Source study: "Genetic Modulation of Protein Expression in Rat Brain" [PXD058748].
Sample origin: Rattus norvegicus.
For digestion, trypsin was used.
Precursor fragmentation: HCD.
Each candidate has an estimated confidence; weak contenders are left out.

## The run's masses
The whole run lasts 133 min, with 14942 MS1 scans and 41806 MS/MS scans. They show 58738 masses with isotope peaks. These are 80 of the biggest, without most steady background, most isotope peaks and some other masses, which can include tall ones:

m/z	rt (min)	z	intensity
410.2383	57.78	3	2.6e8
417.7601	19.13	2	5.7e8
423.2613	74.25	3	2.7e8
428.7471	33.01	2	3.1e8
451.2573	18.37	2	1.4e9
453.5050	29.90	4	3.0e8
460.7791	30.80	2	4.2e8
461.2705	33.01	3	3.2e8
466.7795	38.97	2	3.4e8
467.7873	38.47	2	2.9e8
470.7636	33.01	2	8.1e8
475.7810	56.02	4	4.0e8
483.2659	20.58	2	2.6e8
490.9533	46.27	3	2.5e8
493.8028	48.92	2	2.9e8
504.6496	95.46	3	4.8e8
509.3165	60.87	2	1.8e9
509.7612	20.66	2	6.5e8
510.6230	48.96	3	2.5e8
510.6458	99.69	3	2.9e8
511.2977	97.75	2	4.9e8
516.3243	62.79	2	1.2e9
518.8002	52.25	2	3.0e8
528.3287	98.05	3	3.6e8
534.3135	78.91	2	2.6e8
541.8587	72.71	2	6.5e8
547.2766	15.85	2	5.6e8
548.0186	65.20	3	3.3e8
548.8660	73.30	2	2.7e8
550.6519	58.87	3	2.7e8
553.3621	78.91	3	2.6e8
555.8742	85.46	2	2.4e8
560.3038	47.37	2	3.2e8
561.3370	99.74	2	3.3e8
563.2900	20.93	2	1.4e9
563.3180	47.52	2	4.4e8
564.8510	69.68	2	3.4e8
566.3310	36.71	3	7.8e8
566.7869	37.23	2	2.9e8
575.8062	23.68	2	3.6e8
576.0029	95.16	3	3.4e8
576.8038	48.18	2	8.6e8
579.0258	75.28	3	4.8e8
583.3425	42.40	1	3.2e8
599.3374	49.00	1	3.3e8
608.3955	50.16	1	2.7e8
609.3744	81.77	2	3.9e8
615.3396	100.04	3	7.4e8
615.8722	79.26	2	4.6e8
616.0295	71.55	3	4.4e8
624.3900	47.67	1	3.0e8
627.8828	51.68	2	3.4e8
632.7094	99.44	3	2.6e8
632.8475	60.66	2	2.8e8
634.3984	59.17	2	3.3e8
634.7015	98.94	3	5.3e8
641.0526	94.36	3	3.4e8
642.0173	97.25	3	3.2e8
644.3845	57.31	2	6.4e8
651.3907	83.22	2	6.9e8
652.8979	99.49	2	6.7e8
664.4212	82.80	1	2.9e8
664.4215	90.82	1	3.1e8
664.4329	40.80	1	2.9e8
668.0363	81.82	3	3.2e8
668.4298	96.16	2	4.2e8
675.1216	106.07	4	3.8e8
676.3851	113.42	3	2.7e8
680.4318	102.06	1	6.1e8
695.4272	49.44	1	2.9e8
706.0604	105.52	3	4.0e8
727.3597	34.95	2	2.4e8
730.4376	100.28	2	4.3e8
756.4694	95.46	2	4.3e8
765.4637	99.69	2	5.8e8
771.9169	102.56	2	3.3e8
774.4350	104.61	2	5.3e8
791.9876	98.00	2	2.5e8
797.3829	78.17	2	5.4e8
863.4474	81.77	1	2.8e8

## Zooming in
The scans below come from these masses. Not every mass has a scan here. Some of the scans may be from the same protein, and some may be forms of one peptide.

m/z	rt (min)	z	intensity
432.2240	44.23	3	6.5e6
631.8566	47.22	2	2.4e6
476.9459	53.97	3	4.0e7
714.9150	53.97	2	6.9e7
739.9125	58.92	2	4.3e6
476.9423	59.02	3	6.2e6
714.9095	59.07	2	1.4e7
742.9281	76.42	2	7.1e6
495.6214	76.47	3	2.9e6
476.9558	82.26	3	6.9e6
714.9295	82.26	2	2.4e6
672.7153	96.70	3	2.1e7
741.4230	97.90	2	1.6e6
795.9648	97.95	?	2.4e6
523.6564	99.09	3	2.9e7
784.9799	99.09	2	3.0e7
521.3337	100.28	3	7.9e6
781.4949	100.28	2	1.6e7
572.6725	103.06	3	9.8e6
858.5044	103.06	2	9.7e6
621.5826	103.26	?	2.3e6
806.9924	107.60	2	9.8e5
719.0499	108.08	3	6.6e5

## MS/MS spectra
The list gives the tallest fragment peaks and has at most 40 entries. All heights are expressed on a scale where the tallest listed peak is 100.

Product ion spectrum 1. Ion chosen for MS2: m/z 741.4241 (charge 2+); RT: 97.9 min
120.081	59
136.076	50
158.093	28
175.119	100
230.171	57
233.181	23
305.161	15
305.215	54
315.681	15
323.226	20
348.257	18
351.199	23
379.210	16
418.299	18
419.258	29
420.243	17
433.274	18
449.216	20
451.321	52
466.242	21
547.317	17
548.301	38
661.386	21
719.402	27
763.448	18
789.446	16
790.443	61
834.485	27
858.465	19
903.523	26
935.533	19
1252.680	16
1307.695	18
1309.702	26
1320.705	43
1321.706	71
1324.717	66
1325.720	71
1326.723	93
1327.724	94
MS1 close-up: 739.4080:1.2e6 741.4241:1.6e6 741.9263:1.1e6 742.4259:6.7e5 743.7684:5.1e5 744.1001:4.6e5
Fragment ions:
- 175.119: y1
- 379.210: y3
- 466.242: y4
- 763.448: y7
- 834.485: y8
- 935.533: y9
- 419.258: b1
- 547.317: b2
- 719.402: b4
- 790.443: b5
- 903.523: b6
- 158.093: y1-NH3
- 305.161: y2-NH3
- 449.216: y4-NH3
- 120.081: immonium F
- 305.215: cleaved tag
Rank 1: (tmtpro)-NQTAALISGFR (99%)

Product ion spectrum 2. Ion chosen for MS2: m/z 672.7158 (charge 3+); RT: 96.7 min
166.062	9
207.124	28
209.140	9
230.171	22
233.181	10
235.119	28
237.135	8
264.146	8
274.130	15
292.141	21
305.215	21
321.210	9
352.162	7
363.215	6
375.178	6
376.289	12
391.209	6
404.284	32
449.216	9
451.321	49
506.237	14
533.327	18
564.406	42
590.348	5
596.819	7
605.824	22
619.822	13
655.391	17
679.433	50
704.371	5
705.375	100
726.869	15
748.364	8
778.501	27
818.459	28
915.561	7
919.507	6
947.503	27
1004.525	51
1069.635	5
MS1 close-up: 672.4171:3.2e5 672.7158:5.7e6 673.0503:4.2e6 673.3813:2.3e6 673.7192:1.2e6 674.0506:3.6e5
Fragment ions:
- 451.321: y1
- 564.406: y2
- 679.433: y3
- 778.501: y4
- 915.561: y5
- 1069.635: y7
- 404.284: b1
- 533.327: b2
- 590.348: b3
- 705.375: b4
- 818.459: b5
- 947.503: b6
- 1004.525: b7
- 619.822: b9(2+)
- 726.869: b11(2+)
- 376.289: a1
- 919.507: a6
- 207.124: internal PH-CO
- 209.140: internal HV-CO
- 235.119: internal PH
- 237.135: internal HV
- 292.141: internal GPH
- 352.162: internal HVD
- 391.209: internal GPHV
- 449.216: internal PHVD
- 305.215: cleaved tag
Rank 1: (tmtpro)-VEGDLEGPHVDIK(tmtpro) (99%)

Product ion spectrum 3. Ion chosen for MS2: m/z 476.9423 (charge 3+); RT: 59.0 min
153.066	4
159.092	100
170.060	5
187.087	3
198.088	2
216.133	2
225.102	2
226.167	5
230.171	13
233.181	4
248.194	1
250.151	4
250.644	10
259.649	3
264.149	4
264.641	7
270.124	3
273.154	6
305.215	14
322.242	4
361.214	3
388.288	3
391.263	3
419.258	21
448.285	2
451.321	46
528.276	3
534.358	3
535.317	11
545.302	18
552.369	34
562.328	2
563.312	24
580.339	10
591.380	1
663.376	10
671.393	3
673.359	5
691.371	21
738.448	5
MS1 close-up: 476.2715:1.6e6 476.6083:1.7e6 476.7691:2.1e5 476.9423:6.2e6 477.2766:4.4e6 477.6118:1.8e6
Fragment ions:
- 451.321: y1
- 226.167: y1(2+)
- 552.369: y2
- 738.448: y3
- 419.258: b1
- 563.312: b3
- 691.371: b4
- 534.358: y2-H2O
- 361.214: y3-NH3(2+)
- 545.302: b3-H2O
- 673.359: b4-H2O
- 391.263: a1
- 448.285: a2
- 535.317: a3
- 663.376: a4
- 159.092: immonium W
- 305.215: cleaved tag
Rank 1: (tmtpro)-NGSQWTK(tmtpro) (90%)

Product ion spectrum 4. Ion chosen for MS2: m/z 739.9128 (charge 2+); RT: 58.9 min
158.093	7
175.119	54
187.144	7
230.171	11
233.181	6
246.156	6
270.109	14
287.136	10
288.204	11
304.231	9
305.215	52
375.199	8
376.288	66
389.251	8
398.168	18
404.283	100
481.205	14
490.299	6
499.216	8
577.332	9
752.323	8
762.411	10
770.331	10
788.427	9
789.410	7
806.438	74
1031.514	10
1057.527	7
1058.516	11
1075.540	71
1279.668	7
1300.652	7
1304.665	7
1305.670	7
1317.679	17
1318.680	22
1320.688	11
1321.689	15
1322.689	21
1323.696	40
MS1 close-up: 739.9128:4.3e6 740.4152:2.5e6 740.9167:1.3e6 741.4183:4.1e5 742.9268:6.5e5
Fragment ions:
- 175.119: y1
- 288.204: y2
- 389.251: y3
- 490.299: y4
- 577.332: y5
- 806.438: y7
- 1075.540: y10
- 404.283: b1
- 158.093: y1-NH3
- 788.427: y7-H2O
- 789.410: y7-NH3
- 1057.527: y10-H2O
- 1058.516: y10-NH3
- 376.288: a1
- 270.109: internal PGD
- 398.168: internal PGDQ
- 499.216: internal PGDQT
- 305.215: cleaved tag
Rank 1: (tmtpro)-VPGDQTSTTIR (99%)

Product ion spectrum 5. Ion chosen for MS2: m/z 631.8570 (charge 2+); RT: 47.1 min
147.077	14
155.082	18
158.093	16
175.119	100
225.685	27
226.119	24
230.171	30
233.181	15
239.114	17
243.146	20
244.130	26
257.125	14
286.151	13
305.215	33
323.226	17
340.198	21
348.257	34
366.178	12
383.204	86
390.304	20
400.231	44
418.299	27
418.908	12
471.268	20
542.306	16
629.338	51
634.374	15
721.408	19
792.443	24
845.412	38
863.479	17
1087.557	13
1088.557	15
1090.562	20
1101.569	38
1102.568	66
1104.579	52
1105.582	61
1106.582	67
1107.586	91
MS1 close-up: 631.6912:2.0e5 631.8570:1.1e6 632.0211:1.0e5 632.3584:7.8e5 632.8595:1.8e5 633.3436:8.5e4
Fragment ions:
- 175.119: y1
- 400.231: y4
- 471.268: y5
- 542.306: y6
- 629.338: y7
- 845.412: y9
- 418.299: b1
- 634.374: b3
- 721.408: b4
- 792.443: b5
- 863.479: b6
- 158.093: y1-NH3
- 286.151: y3-NH3
- 383.204: y4-NH3
- 390.304: a1
- 155.082: internal PG
- 226.119: internal APG
- 305.215: cleaved tag
Rank 1: (tmtpro)-ISESAAPGAR (99%)

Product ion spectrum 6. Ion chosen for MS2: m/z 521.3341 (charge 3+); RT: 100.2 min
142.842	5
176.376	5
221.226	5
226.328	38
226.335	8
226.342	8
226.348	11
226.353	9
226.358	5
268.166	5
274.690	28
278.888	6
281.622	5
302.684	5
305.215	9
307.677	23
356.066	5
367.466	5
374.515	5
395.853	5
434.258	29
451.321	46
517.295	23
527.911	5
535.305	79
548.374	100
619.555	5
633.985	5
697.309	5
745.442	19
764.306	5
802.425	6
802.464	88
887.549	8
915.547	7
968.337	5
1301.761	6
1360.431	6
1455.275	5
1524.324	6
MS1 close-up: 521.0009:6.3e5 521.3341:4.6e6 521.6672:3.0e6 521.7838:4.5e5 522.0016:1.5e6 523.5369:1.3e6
Fragment ions:
- 451.321: y1
- 548.374: y2
- 274.690: y2(2+)
- 434.258: b1
- 535.305: b2
- 745.442: b4
- 802.464: b5
- 915.547: b6
- 517.295: b2-H2O
- 887.549: a6
- 268.166: internal PIG
- 305.215: cleaved tag
Rank 1: (tmtpro)-ETPIGLVPK(tmtpro) (99%)

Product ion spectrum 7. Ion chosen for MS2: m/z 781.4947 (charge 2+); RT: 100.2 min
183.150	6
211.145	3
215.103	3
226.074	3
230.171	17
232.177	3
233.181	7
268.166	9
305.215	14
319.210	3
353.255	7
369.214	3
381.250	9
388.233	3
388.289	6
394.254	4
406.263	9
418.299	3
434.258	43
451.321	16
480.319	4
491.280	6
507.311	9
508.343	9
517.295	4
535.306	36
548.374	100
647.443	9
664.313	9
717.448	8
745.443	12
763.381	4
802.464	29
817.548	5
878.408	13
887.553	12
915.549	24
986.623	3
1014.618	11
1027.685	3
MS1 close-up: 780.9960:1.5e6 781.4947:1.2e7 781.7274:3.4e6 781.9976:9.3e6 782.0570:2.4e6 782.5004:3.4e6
Same neutral mass as scan 6, in a different charge state and at about the same time. The peaks in common include scan 6's b1, b2, b4, b5, b6, y1 and y2.
Fragment ions:
- 451.321: y1
- 548.374: y2
- 647.443: y3
- 817.548: y5
- 1027.685: y7
- 434.258: b1
- 535.306: b2
- 745.443: b4
- 802.464: b5
- 915.549: b6
- 1014.618: b7
- 517.295: b2-H2O
- 406.263: a1
- 507.311: a2
- 717.448: a4
- 887.553: a6
- 986.623: a7
- 183.150: internal PI-CO
- 211.145: internal PI
- 268.166: internal PIG
- 369.214: internal TPIG
- 381.250: internal PIGL
- 480.319: internal PIGLV
- 305.215: cleaved tag
Rank 1: (tmtpro)-ETPIGLVPK(tmtpro) (99%)

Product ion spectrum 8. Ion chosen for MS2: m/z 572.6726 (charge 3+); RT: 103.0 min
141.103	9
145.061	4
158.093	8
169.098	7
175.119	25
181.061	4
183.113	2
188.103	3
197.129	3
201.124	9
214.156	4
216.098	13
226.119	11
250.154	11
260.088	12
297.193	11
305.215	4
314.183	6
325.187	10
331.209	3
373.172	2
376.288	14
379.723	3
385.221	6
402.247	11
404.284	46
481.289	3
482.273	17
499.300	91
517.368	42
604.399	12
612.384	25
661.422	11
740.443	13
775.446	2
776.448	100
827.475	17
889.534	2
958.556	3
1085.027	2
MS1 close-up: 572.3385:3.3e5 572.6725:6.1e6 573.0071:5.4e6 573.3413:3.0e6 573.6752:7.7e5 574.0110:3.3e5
Fragment ions:
- 175.119: y1
- 331.209: y3
- 402.247: y4
- 499.300: y5
- 250.154: y5(2+)
- 612.384: y6
- 740.443: y7
- 827.475: y8
- 404.284: b1
- 517.368: b2
- 604.399: b3
- 661.422: b4
- 776.448: b5
- 889.534: b6
- 158.093: y1-NH3
- 314.183: y3-NH3
- 385.221: y4-NH3
- 482.273: y5-NH3
- 958.556: b7-H2O
- 376.288: a1
- 141.103: internal PA-CO
- 145.061: internal SG
- 169.098: internal PA
- 183.113: internal LS-H2O
- 188.103: internal SQ-CO
- 201.124: internal LS
- 216.098: internal SQ
- 226.119: internal PAG
- 260.088: internal SGD
- 325.187: internal PAGV
- 373.172: internal LSGD
- 305.215: cleaved tag
Rank 1: (tmtpro)-VLSGDLSQLPAGVR (99%)

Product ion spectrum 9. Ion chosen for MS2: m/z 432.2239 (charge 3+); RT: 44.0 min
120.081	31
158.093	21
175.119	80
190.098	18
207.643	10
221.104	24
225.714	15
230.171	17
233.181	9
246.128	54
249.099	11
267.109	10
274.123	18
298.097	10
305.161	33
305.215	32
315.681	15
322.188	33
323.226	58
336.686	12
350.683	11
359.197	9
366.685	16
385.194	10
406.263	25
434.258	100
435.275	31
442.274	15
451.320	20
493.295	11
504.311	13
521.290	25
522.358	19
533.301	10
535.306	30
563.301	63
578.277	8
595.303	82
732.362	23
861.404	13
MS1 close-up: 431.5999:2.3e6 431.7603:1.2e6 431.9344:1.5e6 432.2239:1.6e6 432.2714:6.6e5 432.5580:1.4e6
Fragment ions:
- 175.119: y1
- 322.188: y2
- 435.275: y3
- 595.303: y4
- 732.362: y5
- 366.685: y5(2+)
- 861.404: y6
- 434.258: b1
- 563.301: b2
- 350.683: b3(2+)
- 158.093: y1-NH3
- 305.161: y2-NH3
- 578.277: y4-NH3
- 406.263: a1
- 535.306: a2
- 246.128: internal C(cam)I-CO
- 249.099: internal EH-H2O
- 267.109: internal EH
- 274.123: internal C(cam)I
- 298.097: internal HC(cam)
- 120.081: immonium F
- 305.215: cleaved tag
Rank 1: (tmtpro)-EEHC(cam)IFR (99%)

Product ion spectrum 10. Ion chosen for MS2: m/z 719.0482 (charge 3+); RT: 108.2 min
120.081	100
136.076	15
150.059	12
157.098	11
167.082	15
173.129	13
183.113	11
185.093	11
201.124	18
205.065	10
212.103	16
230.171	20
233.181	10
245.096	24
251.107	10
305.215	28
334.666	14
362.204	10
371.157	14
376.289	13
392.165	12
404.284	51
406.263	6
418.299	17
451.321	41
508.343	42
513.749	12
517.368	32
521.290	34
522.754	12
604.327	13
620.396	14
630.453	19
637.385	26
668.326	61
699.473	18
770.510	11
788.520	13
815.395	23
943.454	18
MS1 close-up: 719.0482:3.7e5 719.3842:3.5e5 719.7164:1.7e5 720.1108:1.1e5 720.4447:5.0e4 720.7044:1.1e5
Fragment ions:
- 451.321: y1
- 508.343: y2
- 637.385: y3
- 406.263: b1
- 521.290: b2
- 668.326: b3
- 815.395: b4
- 943.454: b5
- 604.327: b3-CH4SO
- 173.129: internal TV-CO
- 183.113: internal TV-H2O
- 201.124: internal TV
- 120.081: immonium F
- 305.215: cleaved tag
Rank 1: (tmtpro)-TDM(ox)FQTVDLFEGK(tmtpro) (99%)

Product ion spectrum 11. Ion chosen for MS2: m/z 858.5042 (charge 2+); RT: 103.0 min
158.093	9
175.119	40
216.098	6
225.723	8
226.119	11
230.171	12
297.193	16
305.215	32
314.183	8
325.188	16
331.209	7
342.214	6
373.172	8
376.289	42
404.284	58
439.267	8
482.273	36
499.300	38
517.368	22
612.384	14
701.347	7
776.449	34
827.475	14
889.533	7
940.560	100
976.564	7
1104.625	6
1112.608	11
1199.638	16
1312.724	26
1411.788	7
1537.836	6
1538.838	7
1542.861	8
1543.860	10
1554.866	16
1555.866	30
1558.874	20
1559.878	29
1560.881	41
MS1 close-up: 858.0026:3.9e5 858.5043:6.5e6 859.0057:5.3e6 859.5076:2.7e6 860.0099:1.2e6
The same neutral mass as scan 8, at another charge and at about the same time. Recurring here: scan 8's b2, b5, b6, y1, y3, y5, y6 and y8.
Fragment ions:
- 175.119: y1
- 331.209: y3
- 499.300: y5
- 612.384: y6
- 827.475: y8
- 940.560: y9
- 1112.608: y11
- 1199.638: y12
- 1312.724: y13
- 404.284: b1
- 517.368: b2
- 776.449: b5
- 889.533: b6
- 976.564: b7
- 1104.625: b8
- 158.093: y1-NH3
- 314.183: y3-NH3
- 482.273: y5-NH3
- 376.289: a1
- 216.098: internal SQ
- 226.119: internal PAG
- 325.188: internal PAGV
- 373.172: internal LSGD
- 305.215: cleaved tag
Rank 1: (tmtpro)-VLSGDLSQLPAGVR (99%)

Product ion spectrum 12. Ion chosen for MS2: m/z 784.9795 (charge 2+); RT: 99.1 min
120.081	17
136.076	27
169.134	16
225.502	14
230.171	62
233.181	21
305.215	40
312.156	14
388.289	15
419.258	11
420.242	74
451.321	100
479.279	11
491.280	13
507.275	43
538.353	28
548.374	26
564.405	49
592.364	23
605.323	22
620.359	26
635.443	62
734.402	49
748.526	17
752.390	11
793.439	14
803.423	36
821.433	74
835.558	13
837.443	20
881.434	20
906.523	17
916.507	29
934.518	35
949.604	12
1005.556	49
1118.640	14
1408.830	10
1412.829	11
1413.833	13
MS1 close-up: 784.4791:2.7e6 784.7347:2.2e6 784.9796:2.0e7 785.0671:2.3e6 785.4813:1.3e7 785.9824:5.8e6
Fragment ions:
- 451.321: y1
- 564.405: y2
- 635.443: y3
- 748.526: y4
- 835.558: y5
- 949.604: y6
- 420.242: b1
- 507.275: b2
- 620.359: b3
- 734.402: b4
- 821.433: b5
- 934.518: b6
- 1005.556: b7
- 1118.640: b8
- 803.423: b5-H2O
- 916.507: b6-H2O
- 479.279: a2
- 592.364: a3
- 793.439: a5
- 906.523: a6
- 305.215: cleaved tag
Rank 1: (tmtpro)-DSLNSIALK(tmtpro) (99%)

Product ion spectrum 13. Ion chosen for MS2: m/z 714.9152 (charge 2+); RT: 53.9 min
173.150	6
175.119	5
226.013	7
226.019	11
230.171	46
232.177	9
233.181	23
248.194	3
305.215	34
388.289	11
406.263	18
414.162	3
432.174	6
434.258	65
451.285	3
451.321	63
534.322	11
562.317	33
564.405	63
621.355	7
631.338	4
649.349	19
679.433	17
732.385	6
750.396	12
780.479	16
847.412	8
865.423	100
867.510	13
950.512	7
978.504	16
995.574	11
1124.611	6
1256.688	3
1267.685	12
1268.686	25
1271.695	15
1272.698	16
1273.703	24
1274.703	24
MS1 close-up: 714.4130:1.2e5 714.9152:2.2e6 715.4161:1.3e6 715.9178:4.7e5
Fragment ions:
- 451.321: y1
- 564.405: y2
- 679.433: y3
- 780.479: y4
- 867.510: y5
- 995.574: y6
- 434.258: b1
- 562.317: b2
- 649.349: b3
- 750.396: b4
- 865.423: b5
- 978.504: b6
- 631.338: b3-H2O
- 732.385: b4-H2O
- 847.412: b5-H2O
- 406.263: a1
- 534.322: a2
- 621.355: a3
- 950.512: a6
- 432.174: internal QSTD
- 305.215: cleaved tag
Rank 1: (tmtpro)-EQSTDIK(tmtpro) (95%)

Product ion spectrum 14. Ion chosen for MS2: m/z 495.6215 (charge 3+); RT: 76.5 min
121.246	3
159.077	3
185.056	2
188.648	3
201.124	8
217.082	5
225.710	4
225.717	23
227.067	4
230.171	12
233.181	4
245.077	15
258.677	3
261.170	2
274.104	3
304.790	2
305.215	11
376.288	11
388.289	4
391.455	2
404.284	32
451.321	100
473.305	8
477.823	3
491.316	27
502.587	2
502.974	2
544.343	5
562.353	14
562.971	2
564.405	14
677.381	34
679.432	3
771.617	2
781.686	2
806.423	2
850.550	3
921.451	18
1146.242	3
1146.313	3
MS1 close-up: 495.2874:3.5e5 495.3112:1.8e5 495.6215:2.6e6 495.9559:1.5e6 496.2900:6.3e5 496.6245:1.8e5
Fragment ions:
- 451.321: y1
- 564.405: y2
- 679.432: y3
- 404.284: b1
- 491.316: b2
- 562.353: b3
- 677.381: b4
- 806.423: b5
- 921.451: b6
- 473.305: b2-H2O
- 544.343: b3-H2O
- 376.288: a1
- 159.077: internal SA
- 217.082: internal DE-CO
- 227.067: internal DE-H2O
- 245.077: internal DE
- 274.104: internal SAD
- 305.215: cleaved tag
Rank 1: (tmtpro)-VSADEDLK(tmtpro) (99%)

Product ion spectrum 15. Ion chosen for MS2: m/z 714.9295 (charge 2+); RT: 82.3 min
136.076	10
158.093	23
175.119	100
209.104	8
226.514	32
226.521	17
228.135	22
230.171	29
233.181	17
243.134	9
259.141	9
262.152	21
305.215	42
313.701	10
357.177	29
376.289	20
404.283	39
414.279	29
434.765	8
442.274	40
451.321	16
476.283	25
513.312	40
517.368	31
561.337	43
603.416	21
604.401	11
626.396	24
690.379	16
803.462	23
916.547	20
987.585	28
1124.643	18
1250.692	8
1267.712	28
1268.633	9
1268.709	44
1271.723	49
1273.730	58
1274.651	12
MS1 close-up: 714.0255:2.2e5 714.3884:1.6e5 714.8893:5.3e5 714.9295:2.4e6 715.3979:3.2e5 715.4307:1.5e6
Fragment ions:
- 175.119: y1
- 561.337: y5
- 690.379: y6
- 803.462: y7
- 916.547: y8
- 987.585: y9
- 442.274: b1
- 513.312: b2
- 626.396: b3
- 434.765: b5(2+)
- 158.093: y1-NH3
- 259.141: y2-NH3
- 476.283: b6-H2O(2+)
- 414.279: a1
- 243.134: internal LE
- 305.215: cleaved tag
Rank 1: (tmtpro)-HALLETALTR (99%)

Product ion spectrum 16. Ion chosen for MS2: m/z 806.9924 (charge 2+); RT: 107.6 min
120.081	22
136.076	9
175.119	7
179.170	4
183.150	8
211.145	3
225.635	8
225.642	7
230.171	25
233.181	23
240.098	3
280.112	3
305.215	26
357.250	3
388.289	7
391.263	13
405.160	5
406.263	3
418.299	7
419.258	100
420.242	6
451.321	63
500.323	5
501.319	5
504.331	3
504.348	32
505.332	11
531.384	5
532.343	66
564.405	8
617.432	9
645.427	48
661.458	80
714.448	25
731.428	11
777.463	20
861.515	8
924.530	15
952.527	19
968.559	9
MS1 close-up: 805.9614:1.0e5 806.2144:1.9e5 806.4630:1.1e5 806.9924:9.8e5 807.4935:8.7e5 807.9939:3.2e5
Fragment ions:
- 451.321: y1
- 564.405: y2
- 661.458: y3
- 968.559: y5
- 419.258: b1
- 532.343: b2
- 645.427: b3
- 952.527: b5
- 391.263: a1
- 504.348: a2
- 617.432: a3
- 924.530: a5
- 183.150: internal PI-CO
- 211.145: internal PI
- 405.160: internal C(cam)FP
- 120.081: immonium F
- 305.215: cleaved tag
Rank 1: (tmtpro)-NILC(cam)FPIK(tmtpro) (80%)

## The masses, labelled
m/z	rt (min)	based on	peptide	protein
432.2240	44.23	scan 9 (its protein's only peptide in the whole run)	(tmtpro)-EEHC(cam)IFR	Kif1a (or a close relative) (rests on one peptide)
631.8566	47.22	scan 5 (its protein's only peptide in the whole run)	(tmtpro)-ISESAAPGAR	Pcdhgc5 (rests on one peptide)
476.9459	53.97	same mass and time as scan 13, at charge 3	(tmtpro)-EQSTDIK(tmtpro)	Oxr1
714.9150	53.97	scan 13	(tmtpro)-EQSTDIK(tmtpro)	Oxr1
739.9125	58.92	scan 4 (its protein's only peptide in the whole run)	(tmtpro)-VPGDQTSTTIR	Tnc (rests on one peptide)
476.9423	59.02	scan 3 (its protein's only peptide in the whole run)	(tmtpro)-NGSQWTK(tmtpro)	Arpc1a (rests on one peptide)
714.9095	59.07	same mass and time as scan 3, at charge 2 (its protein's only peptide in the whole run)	(tmtpro)-NGSQWTK(tmtpro)	Arpc1a (rests on one peptide)
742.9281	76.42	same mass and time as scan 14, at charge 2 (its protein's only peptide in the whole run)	(tmtpro)-VSADEDLK(tmtpro)	Snx6 (rests on one peptide)
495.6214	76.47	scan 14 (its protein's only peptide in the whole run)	(tmtpro)-VSADEDLK(tmtpro)	Snx6 (rests on one peptide)
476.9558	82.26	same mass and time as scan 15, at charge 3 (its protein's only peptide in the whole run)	(tmtpro)-HALLETALTR	Sfxn5 (rests on one peptide)
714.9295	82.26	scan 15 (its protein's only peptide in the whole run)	(tmtpro)-HALLETALTR	Sfxn5 (rests on one peptide)
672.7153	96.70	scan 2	(tmtpro)-VEGDLEGPHVDIK(tmtpro)	Ahnak
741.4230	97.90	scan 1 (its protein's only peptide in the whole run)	(tmtpro)-NQTAALISGFR	Ube3b (rests on one peptide)
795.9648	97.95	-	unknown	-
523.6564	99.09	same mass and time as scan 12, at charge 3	(tmtpro)-DSLNSIALK(tmtpro)	Oxr1
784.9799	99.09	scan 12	(tmtpro)-DSLNSIALK(tmtpro)	Oxr1
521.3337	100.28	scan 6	(tmtpro)-ETPIGLVPK(tmtpro)	Pck2
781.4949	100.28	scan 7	(tmtpro)-ETPIGLVPK(tmtpro)	Pck2
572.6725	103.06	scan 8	(tmtpro)-VLSGDLSQLPAGVR	Pck2
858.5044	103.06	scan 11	(tmtpro)-VLSGDLSQLPAGVR	Pck2
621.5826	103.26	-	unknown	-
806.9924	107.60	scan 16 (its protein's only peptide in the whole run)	(tmtpro)-NILC(cam)FPIK(tmtpro) (uncertain)	Pde2a, if the peptide is right (rests on one peptide)
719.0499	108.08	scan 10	(tmtpro)-TDM(ox)FQTVDLFEGK(tmtpro)	Tagln

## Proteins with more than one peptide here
- Scans 6, 7, 8 and 11: 2 peptides of Phosphoenolpyruvate carboxykinase [GTP], mitochondrial (Pck2, F1LQJ7). These scans cover residues 59-72 and 597-605 of its 667 residues.
- Scans 12 and 13: 2 peptides of Oxidation resistance protein 1 (Oxr1, Q4V8B0). These scans cover residues 99-107 and 432-438 of its 839 residues.